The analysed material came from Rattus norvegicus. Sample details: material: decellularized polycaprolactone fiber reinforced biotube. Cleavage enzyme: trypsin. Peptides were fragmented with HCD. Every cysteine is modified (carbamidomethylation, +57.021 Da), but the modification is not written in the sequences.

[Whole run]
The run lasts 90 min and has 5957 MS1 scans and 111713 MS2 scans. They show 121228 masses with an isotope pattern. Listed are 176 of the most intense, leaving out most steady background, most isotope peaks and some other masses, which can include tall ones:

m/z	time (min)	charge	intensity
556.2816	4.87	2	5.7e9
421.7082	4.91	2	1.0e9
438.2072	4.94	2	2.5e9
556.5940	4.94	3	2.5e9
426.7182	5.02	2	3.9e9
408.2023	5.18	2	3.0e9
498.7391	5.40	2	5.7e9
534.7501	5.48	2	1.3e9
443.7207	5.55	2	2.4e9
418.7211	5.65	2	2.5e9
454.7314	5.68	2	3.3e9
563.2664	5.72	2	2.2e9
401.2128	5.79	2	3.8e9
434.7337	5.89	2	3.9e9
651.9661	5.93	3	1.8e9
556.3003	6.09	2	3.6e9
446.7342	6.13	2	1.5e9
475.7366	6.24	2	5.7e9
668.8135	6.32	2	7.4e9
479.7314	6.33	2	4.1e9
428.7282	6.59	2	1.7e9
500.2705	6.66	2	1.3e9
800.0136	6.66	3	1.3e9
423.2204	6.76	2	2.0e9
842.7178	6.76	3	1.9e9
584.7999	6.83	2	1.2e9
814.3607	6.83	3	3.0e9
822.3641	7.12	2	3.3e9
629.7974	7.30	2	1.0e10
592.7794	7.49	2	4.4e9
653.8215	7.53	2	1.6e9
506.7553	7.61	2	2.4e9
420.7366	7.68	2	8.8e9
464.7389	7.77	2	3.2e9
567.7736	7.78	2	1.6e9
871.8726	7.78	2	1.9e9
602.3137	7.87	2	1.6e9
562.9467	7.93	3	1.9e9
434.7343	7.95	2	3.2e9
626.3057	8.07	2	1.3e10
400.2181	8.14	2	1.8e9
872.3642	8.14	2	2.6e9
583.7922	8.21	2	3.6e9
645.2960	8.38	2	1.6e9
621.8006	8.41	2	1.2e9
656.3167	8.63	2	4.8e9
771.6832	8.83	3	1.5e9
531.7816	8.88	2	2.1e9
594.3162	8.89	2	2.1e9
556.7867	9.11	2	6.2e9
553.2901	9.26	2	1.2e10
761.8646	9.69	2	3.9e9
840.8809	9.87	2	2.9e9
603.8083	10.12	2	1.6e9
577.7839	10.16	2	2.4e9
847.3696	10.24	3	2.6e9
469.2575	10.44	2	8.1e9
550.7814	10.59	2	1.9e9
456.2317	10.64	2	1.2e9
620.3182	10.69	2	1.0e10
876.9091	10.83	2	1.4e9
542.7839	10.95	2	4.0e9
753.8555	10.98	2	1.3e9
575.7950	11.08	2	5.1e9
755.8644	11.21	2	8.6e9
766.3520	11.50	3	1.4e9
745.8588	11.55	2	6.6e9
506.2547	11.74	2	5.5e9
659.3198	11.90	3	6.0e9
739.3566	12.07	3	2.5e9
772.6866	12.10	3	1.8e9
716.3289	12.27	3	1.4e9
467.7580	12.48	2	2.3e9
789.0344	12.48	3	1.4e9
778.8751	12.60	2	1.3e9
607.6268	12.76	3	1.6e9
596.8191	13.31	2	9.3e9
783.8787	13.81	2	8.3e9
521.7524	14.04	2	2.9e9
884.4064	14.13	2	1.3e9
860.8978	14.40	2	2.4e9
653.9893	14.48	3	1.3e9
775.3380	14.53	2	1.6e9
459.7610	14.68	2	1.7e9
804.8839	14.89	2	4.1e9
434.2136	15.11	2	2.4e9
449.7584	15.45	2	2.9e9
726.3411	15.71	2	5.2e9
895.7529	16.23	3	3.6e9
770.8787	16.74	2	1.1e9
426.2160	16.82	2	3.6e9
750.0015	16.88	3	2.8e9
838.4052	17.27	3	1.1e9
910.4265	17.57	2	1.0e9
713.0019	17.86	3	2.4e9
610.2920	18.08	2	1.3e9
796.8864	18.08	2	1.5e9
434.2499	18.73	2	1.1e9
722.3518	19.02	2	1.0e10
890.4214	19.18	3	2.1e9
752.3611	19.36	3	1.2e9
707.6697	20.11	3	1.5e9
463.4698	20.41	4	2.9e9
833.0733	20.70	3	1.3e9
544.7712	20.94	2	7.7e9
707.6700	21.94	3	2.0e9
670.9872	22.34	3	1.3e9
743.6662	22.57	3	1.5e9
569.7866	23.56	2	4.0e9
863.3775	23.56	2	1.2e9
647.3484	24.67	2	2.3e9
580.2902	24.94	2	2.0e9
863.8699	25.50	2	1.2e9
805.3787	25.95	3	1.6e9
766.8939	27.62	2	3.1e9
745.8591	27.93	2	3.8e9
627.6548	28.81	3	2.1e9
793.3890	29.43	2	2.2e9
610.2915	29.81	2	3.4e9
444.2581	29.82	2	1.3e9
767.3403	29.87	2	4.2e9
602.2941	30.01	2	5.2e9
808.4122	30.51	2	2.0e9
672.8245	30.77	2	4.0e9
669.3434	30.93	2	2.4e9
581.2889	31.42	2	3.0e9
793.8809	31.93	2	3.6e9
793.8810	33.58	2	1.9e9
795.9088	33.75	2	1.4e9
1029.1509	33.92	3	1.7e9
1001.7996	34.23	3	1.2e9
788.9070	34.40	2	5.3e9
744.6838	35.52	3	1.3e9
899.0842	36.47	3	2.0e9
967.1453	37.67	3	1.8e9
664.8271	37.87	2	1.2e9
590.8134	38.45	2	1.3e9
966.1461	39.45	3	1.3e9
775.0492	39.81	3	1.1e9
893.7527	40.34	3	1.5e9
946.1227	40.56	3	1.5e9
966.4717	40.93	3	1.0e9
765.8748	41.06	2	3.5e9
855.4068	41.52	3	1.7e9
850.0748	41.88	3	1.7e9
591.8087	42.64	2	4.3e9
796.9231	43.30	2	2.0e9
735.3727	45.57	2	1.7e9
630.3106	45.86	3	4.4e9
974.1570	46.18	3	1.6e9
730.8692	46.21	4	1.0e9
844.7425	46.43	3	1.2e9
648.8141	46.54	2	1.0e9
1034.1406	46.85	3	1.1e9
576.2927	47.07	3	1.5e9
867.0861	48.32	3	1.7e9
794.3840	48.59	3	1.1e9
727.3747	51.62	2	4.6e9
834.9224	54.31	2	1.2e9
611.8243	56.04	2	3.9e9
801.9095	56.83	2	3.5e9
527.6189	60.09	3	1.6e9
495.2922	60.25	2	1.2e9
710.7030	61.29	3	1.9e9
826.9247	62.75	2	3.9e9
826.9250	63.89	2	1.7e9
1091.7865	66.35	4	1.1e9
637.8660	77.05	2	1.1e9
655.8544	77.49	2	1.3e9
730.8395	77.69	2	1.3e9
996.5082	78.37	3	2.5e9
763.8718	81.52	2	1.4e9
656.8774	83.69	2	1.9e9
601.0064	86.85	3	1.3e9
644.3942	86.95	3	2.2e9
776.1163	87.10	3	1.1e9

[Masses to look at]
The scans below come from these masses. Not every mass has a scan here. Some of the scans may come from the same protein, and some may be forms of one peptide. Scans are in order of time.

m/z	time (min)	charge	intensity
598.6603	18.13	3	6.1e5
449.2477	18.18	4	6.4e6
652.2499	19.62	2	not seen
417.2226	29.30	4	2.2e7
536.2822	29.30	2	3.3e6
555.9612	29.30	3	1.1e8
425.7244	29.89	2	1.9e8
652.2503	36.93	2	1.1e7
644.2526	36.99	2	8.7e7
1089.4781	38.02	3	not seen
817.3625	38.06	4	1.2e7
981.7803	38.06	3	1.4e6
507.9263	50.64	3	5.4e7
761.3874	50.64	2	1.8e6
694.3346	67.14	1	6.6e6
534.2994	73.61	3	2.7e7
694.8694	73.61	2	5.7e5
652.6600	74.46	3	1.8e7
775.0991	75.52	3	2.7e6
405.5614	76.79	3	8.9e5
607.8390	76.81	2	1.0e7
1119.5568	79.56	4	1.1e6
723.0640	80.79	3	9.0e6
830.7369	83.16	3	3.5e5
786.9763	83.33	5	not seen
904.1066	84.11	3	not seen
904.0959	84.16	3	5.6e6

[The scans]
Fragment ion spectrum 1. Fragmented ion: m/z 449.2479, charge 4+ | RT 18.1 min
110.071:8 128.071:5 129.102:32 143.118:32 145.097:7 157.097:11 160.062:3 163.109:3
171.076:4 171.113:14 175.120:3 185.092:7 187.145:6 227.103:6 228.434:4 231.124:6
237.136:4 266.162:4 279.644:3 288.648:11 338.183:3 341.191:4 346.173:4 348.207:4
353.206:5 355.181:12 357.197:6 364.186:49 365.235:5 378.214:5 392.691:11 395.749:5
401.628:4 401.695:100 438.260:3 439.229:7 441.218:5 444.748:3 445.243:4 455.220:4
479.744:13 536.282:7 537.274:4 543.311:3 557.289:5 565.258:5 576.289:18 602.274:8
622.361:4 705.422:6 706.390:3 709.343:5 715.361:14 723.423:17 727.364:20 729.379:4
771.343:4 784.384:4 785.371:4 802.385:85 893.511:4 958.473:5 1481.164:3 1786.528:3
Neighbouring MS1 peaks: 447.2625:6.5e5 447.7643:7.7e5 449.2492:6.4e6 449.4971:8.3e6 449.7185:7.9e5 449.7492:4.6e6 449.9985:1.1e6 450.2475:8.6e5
Peak identities:
immonium H 110.07
internal GV-CO 129.10
internal LG-CO 143.12
internal GV 157.10
internal LG 171.11
y1 175.12
internal PE 227.10
internal HV 237.14
b2 266.16
y4-H2O++ 279.64
y4++ 288.65
y2 338.18
b3-NH3 348.21
b7-H2O++ 353.21
b3 365.24
y6-H2O++ 392.69
y6++ 401.70
b9-H2O++ 438.26
y3 439.23
parent-H2O++++ 444.75
y8++ 479.74
y9++ 536.28
y4 576.29
b6 622.36
b7-NH3 706.39
b7 723.42
y6-H2O 784.38
y6-NH3 785.37
y6 802.39
b9 893.51
y8 958.47
Rank 1: KHVLSGTLGVPEHTYR (99%)
Protein: Thy-1 membrane glycoprotein (Thy1, P01830)

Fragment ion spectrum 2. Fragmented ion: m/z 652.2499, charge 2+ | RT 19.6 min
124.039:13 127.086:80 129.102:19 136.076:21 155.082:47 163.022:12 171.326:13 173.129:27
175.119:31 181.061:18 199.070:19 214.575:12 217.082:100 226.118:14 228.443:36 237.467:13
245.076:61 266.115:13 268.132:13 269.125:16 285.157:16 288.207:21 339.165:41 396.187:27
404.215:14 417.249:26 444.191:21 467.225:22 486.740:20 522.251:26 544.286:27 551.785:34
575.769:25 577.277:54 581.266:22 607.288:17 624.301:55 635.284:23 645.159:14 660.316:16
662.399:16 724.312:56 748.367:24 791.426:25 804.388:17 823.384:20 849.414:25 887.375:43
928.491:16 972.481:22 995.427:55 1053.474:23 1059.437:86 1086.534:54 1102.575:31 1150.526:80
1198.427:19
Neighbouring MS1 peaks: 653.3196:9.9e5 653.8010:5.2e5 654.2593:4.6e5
Peak identities:
immonium Y 136.08
y1 175.12
a2 217.08
b2 245.08
y2 288.21
y3 417.25
y6++ 444.19
y4 577.28
y5-CH4SO 660.32
y5 724.31
y6 887.38
y8-CH4SO 995.43
y8 1059.44
Rank 1: DEGDYM[Oxidation]CELR (99%)
Protein: Thy-1 membrane glycoprotein (Thy1, P01830)

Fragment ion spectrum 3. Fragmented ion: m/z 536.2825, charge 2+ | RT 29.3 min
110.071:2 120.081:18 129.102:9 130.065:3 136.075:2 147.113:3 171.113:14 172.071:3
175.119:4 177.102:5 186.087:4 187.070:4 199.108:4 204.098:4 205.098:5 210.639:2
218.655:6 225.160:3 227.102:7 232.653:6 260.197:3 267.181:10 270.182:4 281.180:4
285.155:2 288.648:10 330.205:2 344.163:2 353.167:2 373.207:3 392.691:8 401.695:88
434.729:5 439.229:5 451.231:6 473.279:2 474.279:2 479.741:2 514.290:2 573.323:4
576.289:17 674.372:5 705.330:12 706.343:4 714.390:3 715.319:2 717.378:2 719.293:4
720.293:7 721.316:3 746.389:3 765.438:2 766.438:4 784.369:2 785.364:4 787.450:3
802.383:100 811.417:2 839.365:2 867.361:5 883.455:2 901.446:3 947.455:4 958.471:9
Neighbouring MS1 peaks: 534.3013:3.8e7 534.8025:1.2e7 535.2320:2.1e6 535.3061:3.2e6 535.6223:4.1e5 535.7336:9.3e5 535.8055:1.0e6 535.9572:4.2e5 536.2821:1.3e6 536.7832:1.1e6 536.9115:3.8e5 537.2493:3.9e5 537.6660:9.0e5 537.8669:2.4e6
Against scan 1, this peptide measures about 722.41 Da lighter. The peaks in common include scan 1's y1, y3, y4, y4++, y6, y6++, y8 and y8++.
Peak identities:
immonium H 110.07
immonium Y 136.08
b2 171.11
y1 175.12
internal PE-CO 199.11
internal PE 227.10
b3 270.18
y4++ 288.65
y5-H2O++ 344.16
y5++ 353.17
y6-H2O++ 392.69
y6++ 401.70
y3 439.23
y7++ 451.23
y8++ 479.74
y4 576.29
y5 705.33
y6-H2O 784.37
y6-NH3 785.36
y6 802.38
y7 901.45
y8 958.47
Rank 1: LGVPEHTYR (99%)
Protein: Thy-1 membrane glycoprotein (Thy1, P01830)

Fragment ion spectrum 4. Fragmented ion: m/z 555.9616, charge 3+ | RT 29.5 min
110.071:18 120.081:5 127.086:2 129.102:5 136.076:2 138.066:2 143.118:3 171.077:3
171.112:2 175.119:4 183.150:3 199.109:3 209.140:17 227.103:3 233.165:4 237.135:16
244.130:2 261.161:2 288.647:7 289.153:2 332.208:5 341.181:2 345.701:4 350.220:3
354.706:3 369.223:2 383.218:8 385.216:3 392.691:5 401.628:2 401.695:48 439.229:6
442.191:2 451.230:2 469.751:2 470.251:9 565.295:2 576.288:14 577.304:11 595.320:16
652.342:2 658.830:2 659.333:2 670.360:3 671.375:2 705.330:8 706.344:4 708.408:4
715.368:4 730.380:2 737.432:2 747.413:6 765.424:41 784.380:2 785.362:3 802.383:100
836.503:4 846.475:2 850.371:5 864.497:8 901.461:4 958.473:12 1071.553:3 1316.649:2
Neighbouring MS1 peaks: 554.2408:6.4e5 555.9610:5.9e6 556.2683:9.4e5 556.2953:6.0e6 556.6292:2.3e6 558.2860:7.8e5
Against scan 1, the neutral mass is about 128.10 Da lighter. Shared peaks include that scan's y1, y3, y4, y4++, y6, y6++ and y8. Shifted by that mass: that scan's b3 to 237.14 (b2 here), b7 to 595.32 (b6 here), b9 to 765.42 (b8 here).
Peak identities:
immonium H 110.07
immonium Y 136.08
internal LG-CO 143.12
internal LG 171.11
y1 175.12
internal PE-CO 199.11
a2 209.14
internal PE 227.10
b2 237.14
y4++ 288.65
b3-H2O 332.21
b7-H2O++ 345.70
b3 350.22
b7++ 354.71
b8++ 383.22
y6-H2O++ 392.69
y6++ 401.70
y3 439.23
y7++ 451.23
y4 576.29
b6-H2O 577.30
b6 595.32
y12++ 658.83
y12++ isotope 659.33
y5 705.33
b7 708.41
y13++ 715.37
a8 737.43
b8-H2O 747.41
b8 765.42
y6-H2O 784.38
y6-NH3 785.36
y6 802.38
a9 836.50
b9-H2O 846.48
b9 864.50
y7 901.46
y8 958.47
y9 1071.55
y12 1316.65
Rank 1: HVLSGTLGVPEHTYR (99%)
Protein: Thy-1 membrane glycoprotein (Thy1, P01830)

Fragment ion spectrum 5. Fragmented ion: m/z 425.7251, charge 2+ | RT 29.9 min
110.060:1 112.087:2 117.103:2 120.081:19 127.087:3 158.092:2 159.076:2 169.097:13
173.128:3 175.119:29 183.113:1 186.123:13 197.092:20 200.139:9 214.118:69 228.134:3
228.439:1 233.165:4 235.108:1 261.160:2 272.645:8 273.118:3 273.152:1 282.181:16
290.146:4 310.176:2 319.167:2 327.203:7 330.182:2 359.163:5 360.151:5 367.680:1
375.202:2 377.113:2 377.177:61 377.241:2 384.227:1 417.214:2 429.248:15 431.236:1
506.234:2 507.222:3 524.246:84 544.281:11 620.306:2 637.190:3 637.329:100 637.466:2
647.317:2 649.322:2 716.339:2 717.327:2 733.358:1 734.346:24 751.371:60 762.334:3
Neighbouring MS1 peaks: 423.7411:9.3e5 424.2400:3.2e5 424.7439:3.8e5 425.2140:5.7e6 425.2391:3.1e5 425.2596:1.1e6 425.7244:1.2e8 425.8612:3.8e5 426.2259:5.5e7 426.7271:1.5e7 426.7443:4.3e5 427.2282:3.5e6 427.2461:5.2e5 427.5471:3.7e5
Peak identities:
immonium R-NH3 112.09
immonium F 120.08
y1-NH3 158.09
y1 175.12
a2 186.12
b2-NH3 197.09
internal NL-CO 200.14
b2 214.12
internal NL 228.13
internal LF-CO 233.17
internal FS 235.11
internal LF 261.16
y2-NH3 273.12
y2 290.15
b3-NH3 310.18
y5++ 319.17
b3 327.20
y3-H2O 359.16
y3-NH3 360.15
y6-NH3++ 367.68
internal NLF 375.20
y3 377.18
parent-NH3++ 417.21
y4-H2O 506.23
y4-NH3 507.22
y4 524.25
b5-NH3 544.28
y5-NH3 620.31
y5 637.33
y6-H2O 733.36
y6-NH3 734.35
y6 751.37
Rank 1: VNLFSDR (99%)
Protein: Thy-1 membrane glycoprotein (Thy1, P01830)

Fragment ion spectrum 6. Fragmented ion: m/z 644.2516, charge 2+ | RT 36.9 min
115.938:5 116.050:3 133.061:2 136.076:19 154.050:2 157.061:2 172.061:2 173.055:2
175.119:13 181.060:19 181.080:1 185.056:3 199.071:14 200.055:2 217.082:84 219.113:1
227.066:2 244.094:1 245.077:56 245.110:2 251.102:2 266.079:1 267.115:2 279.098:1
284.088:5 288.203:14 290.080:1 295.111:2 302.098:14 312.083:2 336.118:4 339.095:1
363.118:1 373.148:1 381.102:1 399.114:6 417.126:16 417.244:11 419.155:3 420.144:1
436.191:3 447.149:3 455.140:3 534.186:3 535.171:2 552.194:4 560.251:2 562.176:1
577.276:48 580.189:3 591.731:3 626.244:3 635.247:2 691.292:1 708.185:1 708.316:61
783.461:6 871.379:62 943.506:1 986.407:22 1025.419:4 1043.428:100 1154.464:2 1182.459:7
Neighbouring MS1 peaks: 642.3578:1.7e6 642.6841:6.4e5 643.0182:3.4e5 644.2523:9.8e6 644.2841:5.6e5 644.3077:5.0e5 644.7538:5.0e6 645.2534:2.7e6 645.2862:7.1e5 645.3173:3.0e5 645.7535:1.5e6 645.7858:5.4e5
Compared with scan 2, this peptide measures about 16.00 Da lighter. Shared peaks include that scan's b2, y1, y2, y3 and y4. Shifted by that mass, divided by the ion's charge: scan 2's y5 to 708.32, y6 to 871.38, y6++ to 436.19, y8 to 1043.43.
Peak identities:
immonium Y 136.08
internal GD 173.06
y1 175.12
a2 217.08
b2-H2O 227.07
b2 245.08
internal DY-CO 251.10
internal YM-CO 267.12
internal DY 279.10
b3-H2O 284.09
y2 288.20
internal CE 290.08
internal YM 295.11
b3 302.10
internal GDY 336.12
b4-H2O 399.11
b4 417.13
y3 417.24
y6++ 436.19
internal YMC 455.14
a5 552.19
y4-NH3 560.25
b5-H2O 562.18
y4 577.28
b5 580.19
parent-H2O++ 635.25
y5-NH3 691.29
y5 708.32
y6 871.38
y7 986.41
y8-H2O 1025.42
y8 1043.43
y9-H2O 1154.46
Rank 1: DEGDYMCELR (99%)
Protein: Thy-1 membrane glycoprotein (Thy1, P01830)

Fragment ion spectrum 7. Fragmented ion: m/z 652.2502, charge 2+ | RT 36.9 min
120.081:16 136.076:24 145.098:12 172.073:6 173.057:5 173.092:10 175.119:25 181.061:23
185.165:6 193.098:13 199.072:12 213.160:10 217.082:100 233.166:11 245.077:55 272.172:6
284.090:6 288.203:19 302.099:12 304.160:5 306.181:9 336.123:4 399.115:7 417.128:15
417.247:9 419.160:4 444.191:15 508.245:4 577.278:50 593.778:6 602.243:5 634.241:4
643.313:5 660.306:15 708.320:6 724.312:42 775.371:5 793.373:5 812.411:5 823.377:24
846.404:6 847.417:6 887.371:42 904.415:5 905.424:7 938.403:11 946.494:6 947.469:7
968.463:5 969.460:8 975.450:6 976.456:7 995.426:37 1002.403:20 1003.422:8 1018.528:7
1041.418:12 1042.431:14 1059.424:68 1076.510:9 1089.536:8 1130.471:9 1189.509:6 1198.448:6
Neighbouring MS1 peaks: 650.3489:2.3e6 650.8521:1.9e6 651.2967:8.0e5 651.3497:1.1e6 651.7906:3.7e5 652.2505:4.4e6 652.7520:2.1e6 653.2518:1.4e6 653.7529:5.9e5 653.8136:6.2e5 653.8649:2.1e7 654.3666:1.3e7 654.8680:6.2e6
The same precursor as scan 2, but 17 min later. Shared peaks include scan 2's y1, y2, y3, y4, y5, y6, y6++ and y8.
Peak identities:
immonium Y 136.08
internal GD 173.06
y1 175.12
a2 217.08
b2 245.08
b3-H2O 284.09
y2 288.20
b3 302.10
b4-H2O 399.12
b4 417.13
y3 417.25
y6++ 444.19
y4 577.28
y5 724.31
y6-CH4SO 823.38
y6 887.37
y7-CH4SO 938.40
y8-CH4SO 995.43
y7 1002.40
y8-H2O 1041.42
y8-H2O isotope 1042.43
y8 1059.42
Rank 1: DEGDYM[Oxidation]CELR (99%)
Protein: Thy-1 membrane glycoprotein (Thy1, P01830)

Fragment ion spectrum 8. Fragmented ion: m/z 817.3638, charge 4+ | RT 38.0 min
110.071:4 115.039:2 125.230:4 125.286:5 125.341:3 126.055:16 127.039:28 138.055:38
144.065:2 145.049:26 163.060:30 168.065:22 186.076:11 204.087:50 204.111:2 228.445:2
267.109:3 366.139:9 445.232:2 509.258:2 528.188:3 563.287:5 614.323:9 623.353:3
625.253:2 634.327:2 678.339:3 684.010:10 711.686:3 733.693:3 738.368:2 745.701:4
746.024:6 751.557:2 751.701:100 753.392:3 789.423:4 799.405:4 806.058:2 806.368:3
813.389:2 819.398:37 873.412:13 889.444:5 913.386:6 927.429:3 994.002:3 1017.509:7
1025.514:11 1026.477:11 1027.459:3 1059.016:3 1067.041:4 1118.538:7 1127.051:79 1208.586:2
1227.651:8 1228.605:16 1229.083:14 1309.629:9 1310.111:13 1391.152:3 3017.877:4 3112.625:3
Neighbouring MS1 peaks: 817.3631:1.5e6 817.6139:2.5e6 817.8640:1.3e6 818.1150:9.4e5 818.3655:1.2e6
Peak identities:
immonium H 110.07
HexNAc fragment 138.06
HexNAc fragment 144.07
HexNAc-2H2O 168.07
HexNAc-H2O 186.08
HexNAc 204.09
b2 267.11
HexHexNAc 366.14
y7++ 445.23
y8++ 509.26
Hex2HexNAc 528.19
y10++ 614.32
y5 623.35
Y0+++ 684.01
Y1+++ 751.70
Y2+++ 819.40
Y3+++ 873.41
y7 889.44
Y4+++ 927.43
y8 1017.51
Y0++ 1025.51
Y1++ 1127.05
y10 1227.65
Y2++ 1228.61
Y3++ 1309.63
Rank 1: HEN[Glycan:HexNAc2Hex5]NTNLPIQHEFSLTR (90%)
Protein: Thy-1 membrane glycoprotein (Thy1, P01830)

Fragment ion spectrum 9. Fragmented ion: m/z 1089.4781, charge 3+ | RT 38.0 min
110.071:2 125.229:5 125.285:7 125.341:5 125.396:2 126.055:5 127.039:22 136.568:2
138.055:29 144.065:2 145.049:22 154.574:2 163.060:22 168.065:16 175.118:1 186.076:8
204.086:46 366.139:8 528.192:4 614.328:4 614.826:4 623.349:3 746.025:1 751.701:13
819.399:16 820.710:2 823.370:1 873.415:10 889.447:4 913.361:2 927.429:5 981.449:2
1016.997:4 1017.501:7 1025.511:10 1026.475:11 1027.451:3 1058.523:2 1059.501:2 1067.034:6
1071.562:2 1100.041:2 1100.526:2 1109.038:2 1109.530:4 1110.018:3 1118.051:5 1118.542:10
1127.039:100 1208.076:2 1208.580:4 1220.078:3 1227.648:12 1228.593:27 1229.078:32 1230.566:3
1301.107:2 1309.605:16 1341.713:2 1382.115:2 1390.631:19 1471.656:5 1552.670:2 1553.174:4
Peak identities:
immonium H 110.07
HexNAc fragment 138.06
HexNAc fragment 144.07
HexNAc-2H2O 168.07
y1 175.12
HexNAc-H2O 186.08
HexNAc 204.09
HexHexNAc 366.14
Hex2HexNAc 528.19
y10++ 614.33
y10++ isotope 614.83
y5 623.35
Y1+++ 751.70
Y2+++ 819.40
b7 823.37
Y3+++ 873.42
y7 889.45
Y4+++ 927.43
Y5+++ 981.45
y8 1017.50
Y0++ 1025.51
Y1++ 1127.04
y10 1227.65
Y2++ 1228.59
Y3++ 1309.61
Y4++ 1390.63
Y5++ 1471.66
Rank 1: HEN[Glycan:HexNAc2Hex5]NTNLPIQHEFSLTR (90%)
Protein: Thy-1 membrane glycoprotein (Thy1, P01830)

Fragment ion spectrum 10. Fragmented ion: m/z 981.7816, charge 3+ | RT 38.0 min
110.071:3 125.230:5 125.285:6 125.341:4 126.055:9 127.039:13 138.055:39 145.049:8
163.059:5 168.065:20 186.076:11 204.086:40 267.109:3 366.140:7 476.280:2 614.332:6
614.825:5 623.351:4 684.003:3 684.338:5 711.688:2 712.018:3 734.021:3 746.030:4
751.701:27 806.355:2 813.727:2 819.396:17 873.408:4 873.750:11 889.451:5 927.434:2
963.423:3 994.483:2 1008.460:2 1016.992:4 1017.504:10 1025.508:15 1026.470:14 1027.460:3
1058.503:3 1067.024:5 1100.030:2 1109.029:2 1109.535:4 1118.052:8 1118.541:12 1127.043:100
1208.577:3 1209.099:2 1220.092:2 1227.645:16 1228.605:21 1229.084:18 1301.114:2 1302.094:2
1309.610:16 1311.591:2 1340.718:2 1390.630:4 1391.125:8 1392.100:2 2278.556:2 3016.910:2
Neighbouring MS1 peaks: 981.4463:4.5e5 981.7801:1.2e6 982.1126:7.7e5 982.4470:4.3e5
Peak identities:
immonium H 110.07
HexNAc fragment 138.06
HexNAc-2H2O 168.07
HexNAc-H2O 186.08
HexNAc 204.09
b2 267.11
HexHexNAc 366.14
y4 476.28
y10++ 614.33
y5 623.35
Y0+++ 684.00
Y0+++ isotope 684.34
Y1+++ 751.70
b7-NH3 806.36
Y2+++ 819.40
Y3+++ 873.41
Y3+++ isotope 873.75
y7 889.45
Y4+++ 927.43
y8 1017.50
Y0++ 1025.51
Y1++ 1127.04
y10 1227.65
Y2++ 1228.61
Y3++ 1309.61
y11 1340.72
Y4++ 1390.63
Y4++ isotope 1391.13
Rank 1: HEN[Glycan:HexNAc2Hex3]NTNLPIQHEFSLTR at M+1 (90%)
Protein: Thy-1 membrane glycoprotein (Thy1, P01830)

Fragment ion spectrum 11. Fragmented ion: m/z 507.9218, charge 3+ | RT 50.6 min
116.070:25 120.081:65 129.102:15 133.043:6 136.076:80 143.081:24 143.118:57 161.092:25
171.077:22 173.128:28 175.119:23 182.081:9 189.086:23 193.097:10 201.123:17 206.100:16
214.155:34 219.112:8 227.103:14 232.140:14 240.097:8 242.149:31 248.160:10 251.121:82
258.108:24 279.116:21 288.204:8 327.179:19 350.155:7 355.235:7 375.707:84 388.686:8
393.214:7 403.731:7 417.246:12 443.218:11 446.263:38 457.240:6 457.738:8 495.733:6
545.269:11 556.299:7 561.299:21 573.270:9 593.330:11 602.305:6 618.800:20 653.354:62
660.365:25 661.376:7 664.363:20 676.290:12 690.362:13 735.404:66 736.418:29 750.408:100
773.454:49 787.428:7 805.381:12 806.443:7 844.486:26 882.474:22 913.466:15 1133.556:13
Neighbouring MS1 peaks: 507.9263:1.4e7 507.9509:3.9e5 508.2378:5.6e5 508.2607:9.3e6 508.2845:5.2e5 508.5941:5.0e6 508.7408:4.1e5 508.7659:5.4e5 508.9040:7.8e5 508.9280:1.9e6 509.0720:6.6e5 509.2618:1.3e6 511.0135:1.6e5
Peak identities:
immonium Y 136.08
a2 161.09
b2-H2O 171.08
y1 175.12
b2 189.09
b3-H2O 258.11
y5++ 327.18
y6++ 375.71
y3 443.22
y7++ 457.24
y4 556.30
y5 653.35
y6 750.41
y7 913.47
y9 1133.56
Rank 1: STSLGYYPPIMHR (99%)
Protein: NADH-ubiquinone oxidoreductase chain 5 (Mt-nd5, P11661)

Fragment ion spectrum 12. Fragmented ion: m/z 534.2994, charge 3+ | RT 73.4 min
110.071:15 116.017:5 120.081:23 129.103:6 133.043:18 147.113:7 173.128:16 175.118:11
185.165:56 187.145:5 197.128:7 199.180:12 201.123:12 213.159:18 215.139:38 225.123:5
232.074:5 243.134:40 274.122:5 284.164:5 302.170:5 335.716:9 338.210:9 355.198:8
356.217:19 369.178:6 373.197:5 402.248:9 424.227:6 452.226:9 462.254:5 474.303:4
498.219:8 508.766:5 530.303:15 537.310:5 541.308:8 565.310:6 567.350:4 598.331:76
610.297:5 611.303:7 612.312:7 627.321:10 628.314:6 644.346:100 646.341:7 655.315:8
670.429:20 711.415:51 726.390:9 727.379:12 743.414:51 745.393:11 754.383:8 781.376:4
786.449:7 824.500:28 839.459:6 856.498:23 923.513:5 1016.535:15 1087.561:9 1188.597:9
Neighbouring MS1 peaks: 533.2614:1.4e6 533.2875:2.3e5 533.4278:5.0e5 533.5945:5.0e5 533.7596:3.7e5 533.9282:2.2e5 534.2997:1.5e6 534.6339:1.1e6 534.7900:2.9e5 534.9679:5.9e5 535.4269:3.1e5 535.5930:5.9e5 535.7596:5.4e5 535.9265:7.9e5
Peak identities:
immonium C(cam) 133.04
y1 175.12
a2 185.17
b2 213.16
internal SLT 302.17
y3 402.25
y8++ 508.77
y4 530.30
b6-H2O 567.35
y5-NH3 627.32
y5 644.35
y6-NH3 726.39
b7-H2O 727.38
y6 743.41
b7 745.39
y7-NH3 839.46
y7 856.50
y8 1016.54
y9 1087.56
y10 1188.60
Rank 1: VISLTACLVNQNLR (99%)
Protein: Thy-1 membrane glycoprotein (Thy1, P01830)

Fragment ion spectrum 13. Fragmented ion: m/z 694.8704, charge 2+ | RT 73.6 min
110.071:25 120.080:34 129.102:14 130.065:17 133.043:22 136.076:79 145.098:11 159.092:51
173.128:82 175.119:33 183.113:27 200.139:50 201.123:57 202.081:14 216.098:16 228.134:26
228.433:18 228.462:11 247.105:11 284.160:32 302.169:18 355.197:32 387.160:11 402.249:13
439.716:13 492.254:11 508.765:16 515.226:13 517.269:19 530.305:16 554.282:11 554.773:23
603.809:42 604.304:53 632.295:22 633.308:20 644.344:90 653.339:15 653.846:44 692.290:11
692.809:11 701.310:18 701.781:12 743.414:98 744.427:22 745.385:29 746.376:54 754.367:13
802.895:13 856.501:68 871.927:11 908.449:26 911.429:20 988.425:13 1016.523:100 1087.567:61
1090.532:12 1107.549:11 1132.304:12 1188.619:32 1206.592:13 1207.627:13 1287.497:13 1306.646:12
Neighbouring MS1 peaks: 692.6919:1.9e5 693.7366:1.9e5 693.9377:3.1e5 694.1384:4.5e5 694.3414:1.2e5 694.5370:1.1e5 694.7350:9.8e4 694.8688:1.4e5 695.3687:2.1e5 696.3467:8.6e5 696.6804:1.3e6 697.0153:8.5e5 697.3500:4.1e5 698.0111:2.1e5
Relative to scan 12, the neutral mass is about 212.15 Da lighter. The two peak together, so the shorter may have broken off the longer in the ion source. Recurring here: that scan's y4, y5, y6, y7, y8, y8++, y9 and y10.
Peak identities:
immonium C(cam) 133.04
a2 173.13
y1 175.12
b2-H2O 183.11
internal NL-CO 200.14
b2 201.12
internal NL 228.13
b3-H2O 284.16
b3 302.17
b4-H2O 355.20
y3 402.25
y8++ 508.77
b5-H2O 515.23
y4 530.31
y5 644.34
y6 743.41
b7 745.39
y7 856.50
y8 1016.52
y9 1087.57
y10 1188.62
Rank 1: SLTACLVNQNLR (99%)
Protein: Thy-1 membrane glycoprotein (Thy1, P01830)

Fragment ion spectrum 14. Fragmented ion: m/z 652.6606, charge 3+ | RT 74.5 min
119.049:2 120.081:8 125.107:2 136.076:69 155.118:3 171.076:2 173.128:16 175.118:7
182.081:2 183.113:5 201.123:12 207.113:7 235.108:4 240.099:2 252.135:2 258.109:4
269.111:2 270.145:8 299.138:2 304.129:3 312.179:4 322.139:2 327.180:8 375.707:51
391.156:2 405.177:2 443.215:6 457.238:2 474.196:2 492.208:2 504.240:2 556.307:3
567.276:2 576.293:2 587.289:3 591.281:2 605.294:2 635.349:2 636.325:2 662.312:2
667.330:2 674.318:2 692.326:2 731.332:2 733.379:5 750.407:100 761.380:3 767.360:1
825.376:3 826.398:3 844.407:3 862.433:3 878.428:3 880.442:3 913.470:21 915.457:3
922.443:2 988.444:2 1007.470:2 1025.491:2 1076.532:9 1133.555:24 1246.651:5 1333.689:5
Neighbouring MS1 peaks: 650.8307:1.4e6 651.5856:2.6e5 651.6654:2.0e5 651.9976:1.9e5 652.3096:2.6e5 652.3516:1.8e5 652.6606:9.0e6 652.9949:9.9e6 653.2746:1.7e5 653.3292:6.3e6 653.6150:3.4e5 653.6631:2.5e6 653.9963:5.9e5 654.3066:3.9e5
Compared with scan 11, this peptide measures about 434.22 Da heavier. Recurring here: scan 11's y3, y4, y5++, y6, y6++, y7, y7++ and y9.
Peak identities:
immonium F 120.08
immonium Y 136.08
a2 173.13
y1 175.12
b2-H2O 183.11
b2 201.12
internal SF-CO 207.11
internal SF 235.11
b3-H2O 270.15
internal SSF-H2O 304.13
y2 312.18
internal SSF 322.14
y5++ 327.18
y6++ 375.71
y3 443.22
y7++ 457.24
b5-H2O 504.24
y4 556.31
y9++ 567.28
internal PPIMH 576.29
b6-H2O 605.29
y5-NH3 636.33
b7-H2O 692.33
y6-NH3 733.38
y6 750.41
y13++ 761.38
y14-NH3++ 826.40
b9-H2O 862.43
y15++ 878.43
b9 880.44
y7 913.47
b10-H2O 1025.49
y8 1076.53
y9 1133.56
Rank 1: LSSFSTSLGYYPPIMHR (99%)
Protein: NADH-ubiquinone oxidoreductase chain 5 (Mt-nd5, P11661)

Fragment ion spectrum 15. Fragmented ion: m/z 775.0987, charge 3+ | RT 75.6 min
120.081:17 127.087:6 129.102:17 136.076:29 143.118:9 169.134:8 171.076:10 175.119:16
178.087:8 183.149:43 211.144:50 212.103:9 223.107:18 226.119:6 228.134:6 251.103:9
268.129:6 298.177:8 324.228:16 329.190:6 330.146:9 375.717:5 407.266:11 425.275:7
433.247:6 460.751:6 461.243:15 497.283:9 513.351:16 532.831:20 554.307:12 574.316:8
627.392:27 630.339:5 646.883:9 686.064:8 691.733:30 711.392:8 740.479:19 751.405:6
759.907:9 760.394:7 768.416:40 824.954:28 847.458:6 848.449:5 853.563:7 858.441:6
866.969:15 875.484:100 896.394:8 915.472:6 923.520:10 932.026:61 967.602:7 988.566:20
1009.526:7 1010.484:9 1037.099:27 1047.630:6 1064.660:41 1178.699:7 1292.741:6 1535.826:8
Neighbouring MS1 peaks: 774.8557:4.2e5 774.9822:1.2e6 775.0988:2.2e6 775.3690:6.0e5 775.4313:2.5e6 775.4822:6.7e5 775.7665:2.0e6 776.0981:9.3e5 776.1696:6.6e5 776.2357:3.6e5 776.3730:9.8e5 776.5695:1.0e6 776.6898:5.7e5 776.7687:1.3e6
Peak identities:
immonium Y 136.08
y1 175.12
internal PL-CO 183.15
internal PL 211.14
internal NP 212.10
a2 223.11
internal IN 228.13
b2 251.10
internal SPL 298.18
internal PLI 324.23
b3-H2O 330.15
internal PLIT 425.28
a4 433.25
b4 461.24
y4 513.35
y9++ 532.83
y5 627.39
y18+++ 691.73
y12++ 711.39
y6 740.48
y13-NH3++ 759.91
y13++ 768.42
y14++ 824.95
y7 853.56
y15-NH3++ 866.97
y15++ 875.48
y16-NH3++ 923.52
y16++ 932.03
y8 967.60
y17++ 988.57
y18++ 1037.10
y9-NH3 1047.63
y9 1064.66
y10 1178.70
y11 1292.74
y13 1535.83
Rank 1: YSPLITINENNPNLINPIKR (99%)
Protein: NADH-ubiquinone oxidoreductase chain 5 (Mt-nd5, P11661)

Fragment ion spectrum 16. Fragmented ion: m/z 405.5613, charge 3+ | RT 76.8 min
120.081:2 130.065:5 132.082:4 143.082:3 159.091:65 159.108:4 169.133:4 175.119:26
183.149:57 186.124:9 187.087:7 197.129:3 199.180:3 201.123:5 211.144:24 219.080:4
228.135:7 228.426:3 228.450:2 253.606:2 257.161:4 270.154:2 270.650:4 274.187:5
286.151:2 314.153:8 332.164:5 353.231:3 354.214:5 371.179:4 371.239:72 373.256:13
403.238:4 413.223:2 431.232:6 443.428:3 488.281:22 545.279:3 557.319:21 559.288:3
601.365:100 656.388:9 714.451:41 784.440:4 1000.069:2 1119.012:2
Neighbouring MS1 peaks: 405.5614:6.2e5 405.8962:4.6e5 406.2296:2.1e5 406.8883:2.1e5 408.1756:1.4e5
Peak identities:
immonium W 159.09
internal PV-CO 169.13
y1 175.12
y3++ 186.12
internal PV 197.13
b2 201.12
internal SM 219.08
internal VQ 228.14
y2-NH3 257.16
y4-NH3++ 270.65
y2 274.19
b3-H2O 314.15
b3 332.16
y3-H2O 353.23
y3-NH3 354.21
y3 371.24
a4 403.24
b4-H2O 413.22
b4 431.23
y4 557.32
b5 559.29
y5 656.39
y6 784.44
Rank 1: LSMVQVWPVR (99%)
Protein: V-type proton ATPase catalytic subunit A (Atp6v1a, A0A1W2Q641)

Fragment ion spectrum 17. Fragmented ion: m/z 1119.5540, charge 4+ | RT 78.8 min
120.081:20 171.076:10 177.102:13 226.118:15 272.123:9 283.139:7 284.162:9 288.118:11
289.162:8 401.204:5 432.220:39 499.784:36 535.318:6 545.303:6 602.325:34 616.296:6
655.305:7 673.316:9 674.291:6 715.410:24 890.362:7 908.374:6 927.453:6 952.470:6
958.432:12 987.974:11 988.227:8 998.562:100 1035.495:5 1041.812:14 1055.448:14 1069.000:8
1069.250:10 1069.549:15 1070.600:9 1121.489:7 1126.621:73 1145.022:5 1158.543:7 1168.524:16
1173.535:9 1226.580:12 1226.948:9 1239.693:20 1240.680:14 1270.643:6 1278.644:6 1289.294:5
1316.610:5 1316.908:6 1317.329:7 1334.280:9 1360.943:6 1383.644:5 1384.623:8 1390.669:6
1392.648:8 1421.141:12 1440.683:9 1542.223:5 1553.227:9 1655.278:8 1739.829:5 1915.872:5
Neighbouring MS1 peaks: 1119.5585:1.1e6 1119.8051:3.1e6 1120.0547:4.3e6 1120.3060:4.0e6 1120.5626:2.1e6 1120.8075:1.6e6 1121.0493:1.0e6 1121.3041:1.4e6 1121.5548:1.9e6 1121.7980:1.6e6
Peak identities: nothing assigned
Rank 1: unassigned

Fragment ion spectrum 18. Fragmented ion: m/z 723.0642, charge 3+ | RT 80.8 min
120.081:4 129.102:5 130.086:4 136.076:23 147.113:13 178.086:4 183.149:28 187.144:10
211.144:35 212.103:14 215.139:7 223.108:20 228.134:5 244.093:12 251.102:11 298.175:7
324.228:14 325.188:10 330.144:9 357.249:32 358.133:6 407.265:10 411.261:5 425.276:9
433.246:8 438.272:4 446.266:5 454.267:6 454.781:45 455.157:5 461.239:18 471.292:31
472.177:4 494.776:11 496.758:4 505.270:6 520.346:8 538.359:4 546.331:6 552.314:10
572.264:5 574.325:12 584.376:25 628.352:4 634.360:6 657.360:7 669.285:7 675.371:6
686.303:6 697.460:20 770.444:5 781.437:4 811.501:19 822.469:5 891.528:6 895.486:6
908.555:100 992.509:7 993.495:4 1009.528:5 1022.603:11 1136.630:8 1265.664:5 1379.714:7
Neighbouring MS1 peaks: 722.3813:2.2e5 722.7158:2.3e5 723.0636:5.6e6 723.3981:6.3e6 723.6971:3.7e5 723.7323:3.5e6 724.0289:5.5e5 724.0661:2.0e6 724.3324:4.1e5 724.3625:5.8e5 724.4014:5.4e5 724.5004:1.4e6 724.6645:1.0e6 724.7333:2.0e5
Against scan 15, this peptide measures about 156.10 Da lighter. Recurring here: scan 15's b2 and b4. Moved by the same mass: that scan's y4 to 357.25 (y3 here), y5 to 471.29 (y4 here), y6 to 584.38 (y5 here), y7 to 697.46 (y6 here), y8 to 811.50 (y7 here).
Peak identities:
y1-H2O 129.10
y1-NH3 130.09
immonium Y 136.08
y1 147.11
internal PL-CO 183.15
internal IT-CO 187.14
internal PL 211.14
internal NP 212.10
internal IT 215.14
a2 223.11
internal IN 228.13
internal NE 244.09
b2 251.10
internal SPL 298.18
internal PLI 324.23
internal PNL 325.19
b3-H2O 330.14
y3 357.25
internal NEN 358.13
internal SPLI 411.26
internal PLIT 425.28
a4 433.25
internal PNLI 438.27
y8-NH3++ 446.27
y4-NH3 454.27
y8++ 454.78
b4 461.24
y4 471.29
internal NENN 472.18
internal PLITI 538.36
a5 546.33
internal PNLIN 552.31
b5 574.33
y5 584.38
b6-H2O 657.36
b6 675.37
y6 697.46
b7-H2O 770.44
y7 811.50
y8-NH3 891.53
y8 908.56
y9 1022.60
y12 1379.71
Rank 1: YSPLITINENNPNLINPIK (99%)
Protein: NADH-ubiquinone oxidoreductase chain 5 (Mt-nd5, P11661)

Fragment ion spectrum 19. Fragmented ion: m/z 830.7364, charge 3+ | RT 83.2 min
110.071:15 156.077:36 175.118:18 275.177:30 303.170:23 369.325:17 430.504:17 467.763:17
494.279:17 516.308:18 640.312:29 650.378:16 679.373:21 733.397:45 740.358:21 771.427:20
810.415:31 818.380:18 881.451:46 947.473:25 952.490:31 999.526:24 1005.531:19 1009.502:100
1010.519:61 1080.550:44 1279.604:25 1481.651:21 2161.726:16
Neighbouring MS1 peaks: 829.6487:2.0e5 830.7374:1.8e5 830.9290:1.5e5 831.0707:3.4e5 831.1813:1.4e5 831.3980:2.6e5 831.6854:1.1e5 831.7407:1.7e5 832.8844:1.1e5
Peak identities:
immonium H 110.07
y1 175.12
y4 516.31
b13++ 640.31
y5 679.37
b8 733.40
y6 810.42
y7 881.45
y8 952.49
y9 1009.50
y10 1080.55
b13 1279.60
Rank 1: VHGVSGPVVTACDMAGAAMYELVR (90%)
Protein: V-type proton ATPase catalytic subunit A (Atp6v1a, A0A1W2Q641)

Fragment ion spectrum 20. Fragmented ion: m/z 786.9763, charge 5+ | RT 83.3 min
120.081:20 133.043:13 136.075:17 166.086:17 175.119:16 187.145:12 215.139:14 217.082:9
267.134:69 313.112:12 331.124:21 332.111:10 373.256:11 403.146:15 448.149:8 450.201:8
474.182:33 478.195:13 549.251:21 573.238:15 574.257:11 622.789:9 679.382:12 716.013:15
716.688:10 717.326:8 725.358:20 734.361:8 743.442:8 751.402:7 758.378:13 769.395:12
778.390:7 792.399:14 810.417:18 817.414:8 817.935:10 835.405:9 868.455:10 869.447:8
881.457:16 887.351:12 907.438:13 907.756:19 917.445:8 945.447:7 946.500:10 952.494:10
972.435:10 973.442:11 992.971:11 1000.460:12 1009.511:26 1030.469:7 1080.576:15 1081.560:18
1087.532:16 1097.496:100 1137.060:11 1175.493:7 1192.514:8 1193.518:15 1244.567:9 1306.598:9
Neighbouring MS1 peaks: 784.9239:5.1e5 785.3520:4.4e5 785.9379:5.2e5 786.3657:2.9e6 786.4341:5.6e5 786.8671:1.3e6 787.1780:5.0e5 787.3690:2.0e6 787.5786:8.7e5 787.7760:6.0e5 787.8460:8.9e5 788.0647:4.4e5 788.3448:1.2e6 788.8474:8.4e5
Against scan 19, the neutral mass is about 1440.66 Da heavier. Recurring here: scan 19's y1, y5, y6, y7, y8 and y9.
Peak identities:
immonium F 120.08
immonium C(cam) 133.04
immonium Y 136.08
y1 175.12
internal TACD 448.15
y5 679.38
b20+++ 725.36
b21+++ 758.38
y6-H2O 792.40
y6 810.42
y7 881.46
b25+++ 907.44
b16++ 917.45
y8 952.49
b8 973.44
y9 1009.51
b20++ 1087.53
b21++ 1137.06
Rank 1: IRDEDKESTFGYVHGVSGPVVTACDMAGAAMYELVR (90%)
Protein: V-type proton ATPase catalytic subunit A (Atp6v1a, A0A1W2Q641)

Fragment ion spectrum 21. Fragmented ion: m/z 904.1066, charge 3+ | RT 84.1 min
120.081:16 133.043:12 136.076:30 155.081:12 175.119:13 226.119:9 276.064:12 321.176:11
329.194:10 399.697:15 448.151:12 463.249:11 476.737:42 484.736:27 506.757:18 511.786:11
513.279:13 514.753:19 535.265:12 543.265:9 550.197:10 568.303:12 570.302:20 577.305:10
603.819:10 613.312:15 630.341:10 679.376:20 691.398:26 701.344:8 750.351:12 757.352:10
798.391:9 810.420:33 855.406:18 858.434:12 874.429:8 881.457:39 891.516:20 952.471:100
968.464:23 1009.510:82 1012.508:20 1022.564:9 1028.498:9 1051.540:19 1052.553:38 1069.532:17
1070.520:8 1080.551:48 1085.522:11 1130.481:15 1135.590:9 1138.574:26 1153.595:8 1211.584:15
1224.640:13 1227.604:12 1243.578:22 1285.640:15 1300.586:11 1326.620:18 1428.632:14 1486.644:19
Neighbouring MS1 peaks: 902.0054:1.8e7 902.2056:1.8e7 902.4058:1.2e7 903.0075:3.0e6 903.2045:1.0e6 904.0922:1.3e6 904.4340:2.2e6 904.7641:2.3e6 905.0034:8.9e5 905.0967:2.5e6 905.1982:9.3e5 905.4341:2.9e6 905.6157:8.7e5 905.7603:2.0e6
Compared with scan 19, the neutral mass is about 220.11 Da heavier. Shared peaks include that scan's y1, y5, y6, y7, y9 and y10. Shifted by that mass, divided by the ion's charge: scan 19's b13++ to 750.35 (b15++ here).
Peak identities:
immonium C(cam) 133.04
immonium Y 136.08
y1 175.12
internal TACD 448.15
b12-H2O++ 568.30
b12++ 577.31
b13-H2O++ 603.82
b6 613.31
y5 679.38
b15++ 750.35
b8 757.35
y6 810.42
y7 881.46
y18-H2O++ 968.46
y9 1009.51
b11 1052.55
y10 1080.55
b12-H2O 1135.59
b12 1153.60
y11 1211.58
b13 1224.64
y12 1326.62
y13 1486.64
Rank 1: GYVHGVSGPVVTACDMAGAAMYELVR (90%)
Protein: V-type proton ATPase catalytic subunit A (Atp6v1a, A0A1W2Q641)

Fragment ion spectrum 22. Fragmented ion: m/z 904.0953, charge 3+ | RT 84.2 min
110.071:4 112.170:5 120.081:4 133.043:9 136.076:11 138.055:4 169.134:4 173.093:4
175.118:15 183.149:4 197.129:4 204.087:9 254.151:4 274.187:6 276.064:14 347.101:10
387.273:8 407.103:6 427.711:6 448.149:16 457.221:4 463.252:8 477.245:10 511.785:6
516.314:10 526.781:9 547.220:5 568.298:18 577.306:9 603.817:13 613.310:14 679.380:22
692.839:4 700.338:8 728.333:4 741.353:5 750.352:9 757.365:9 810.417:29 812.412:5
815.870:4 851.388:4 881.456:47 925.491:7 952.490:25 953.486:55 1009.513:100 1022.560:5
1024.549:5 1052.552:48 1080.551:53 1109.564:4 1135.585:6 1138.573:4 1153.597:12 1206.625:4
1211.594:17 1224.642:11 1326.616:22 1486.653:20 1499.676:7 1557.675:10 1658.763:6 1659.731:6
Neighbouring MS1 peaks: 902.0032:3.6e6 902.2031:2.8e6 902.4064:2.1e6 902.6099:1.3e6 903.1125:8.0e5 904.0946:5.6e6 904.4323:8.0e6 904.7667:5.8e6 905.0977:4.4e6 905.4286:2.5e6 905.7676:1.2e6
The same precursor as scan 21 and at about the same time. Recurring here: that scan's y5, y6, y7, y9, y10, y11, y12 and y13.
Peak identities:
immonium H 110.07
immonium C(cam) 133.04
immonium Y 136.08
internal PV-CO 169.13
internal TA 173.09
y1 175.12
internal PV 197.13
internal GPV 254.15
y2 274.19
internal CD 276.06
internal ACD 347.10
y3 387.27
internal CDM 407.10
b9++ 427.71
internal TACD 448.15
b4 457.22
b10++ 477.25
y4 516.31
b11++ 526.78
b12-H2O++ 568.30
b12++ 577.31
b13-H2O++ 603.82
b6 613.31
y5 679.38
b14++ 692.84
b7 700.34
b15-H2O++ 741.35
b15++ 750.35
b8 757.37
y6 810.42
b16++ 815.87
b17++ 851.39
y7 881.46
a10 925.49
y8 952.49
b10 953.49
y9 1009.51
b11 1052.55
y10 1080.55
b12-H2O 1135.59
b12 1153.60
b13-H2O 1206.63
y11 1211.59
b13 1224.64
y12 1326.62
y13 1486.65
b15 1499.68
y14 1557.68
Rank 1: GYVHGVSGPVVTACDMAGAAMYELVR (99%)
Protein: V-type proton ATPase catalytic subunit A (Atp6v1a, A0A1W2Q641)

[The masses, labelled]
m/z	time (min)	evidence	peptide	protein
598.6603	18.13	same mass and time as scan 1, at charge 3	KHVLSGTLGVPEHTYR	Thy1
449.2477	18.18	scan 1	KHVLSGTLGVPEHTYR	Thy1
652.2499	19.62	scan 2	DEGDYM[Oxidation]CELR	Thy1
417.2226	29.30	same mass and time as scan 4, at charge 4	HVLSGTLGVPEHTYR	Thy1
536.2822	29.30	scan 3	LGVPEHTYR	Thy1
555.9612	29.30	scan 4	HVLSGTLGVPEHTYR	Thy1
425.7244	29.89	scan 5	VNLFSDR	Thy1
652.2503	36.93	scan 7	DEGDYM[Oxidation]CELR	Thy1
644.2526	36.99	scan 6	DEGDYMCELR	Thy1
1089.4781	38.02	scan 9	HEN[Glycan:HexNAc2Hex5]NTNLPIQHEFSLTR	Thy1
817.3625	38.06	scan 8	HEN[Glycan:HexNAc2Hex5]NTNLPIQHEFSLTR	Thy1
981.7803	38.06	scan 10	HEN[Glycan:HexNAc2Hex3]NTNLPIQHEFSLTR at M+1	Thy1
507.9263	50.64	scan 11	STSLGYYPPIMHR	Mt-nd5
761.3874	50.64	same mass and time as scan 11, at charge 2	STSLGYYPPIMHR	Mt-nd5
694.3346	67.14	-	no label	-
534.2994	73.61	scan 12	VISLTACLVNQNLR	Thy1
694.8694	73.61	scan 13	SLTACLVNQNLR	Thy1
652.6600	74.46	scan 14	LSSFSTSLGYYPPIMHR	Mt-nd5
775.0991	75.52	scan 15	YSPLITINENNPNLINPIKR	Mt-nd5
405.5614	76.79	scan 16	LSMVQVWPVR	Atp6v1a
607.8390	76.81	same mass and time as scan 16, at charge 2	LSMVQVWPVR	Atp6v1a
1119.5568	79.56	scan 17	no label	-
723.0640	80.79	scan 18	YSPLITINENNPNLINPIK	Mt-nd5
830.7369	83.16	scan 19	VHGVSGPVVTACDMAGAAMYELVR	Atp6v1a
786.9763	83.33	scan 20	IRDEDKESTFGYVHGVSGPVVTACDMAGAAMYELVR	Atp6v1a
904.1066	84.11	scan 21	GYVHGVSGPVVTACDMAGAAMYELVR	Atp6v1a
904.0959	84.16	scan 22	GYVHGVSGPVVTACDMAGAAMYELVR	Atp6v1a

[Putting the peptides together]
- Scans 1, 2, 3, 4, 5, 6, 7, 8, 9, 10, 12 and 13: 8 peptides of Thy-1 membrane glycoprotein (Thy1, P01830). These scans cover residues 22-35, 40-56, 60-75, 78-84 and 98-107 of its 161 residues.
- Scans 11, 14, 15 and 18: 4 peptides of NADH-ubiquinone oxidoreductase chain 5 (Mt-nd5, P11661). These scans cover residues 436-455 and 518-534 of its 609 residues.
- Scans 16, 19, 20, 21 and 22: 4 peptides of V-type proton ATPase catalytic subunit A (Atp6v1a, A0A1W2Q641). These scans cover residues 55-90 and 249-258 of its 663 residues.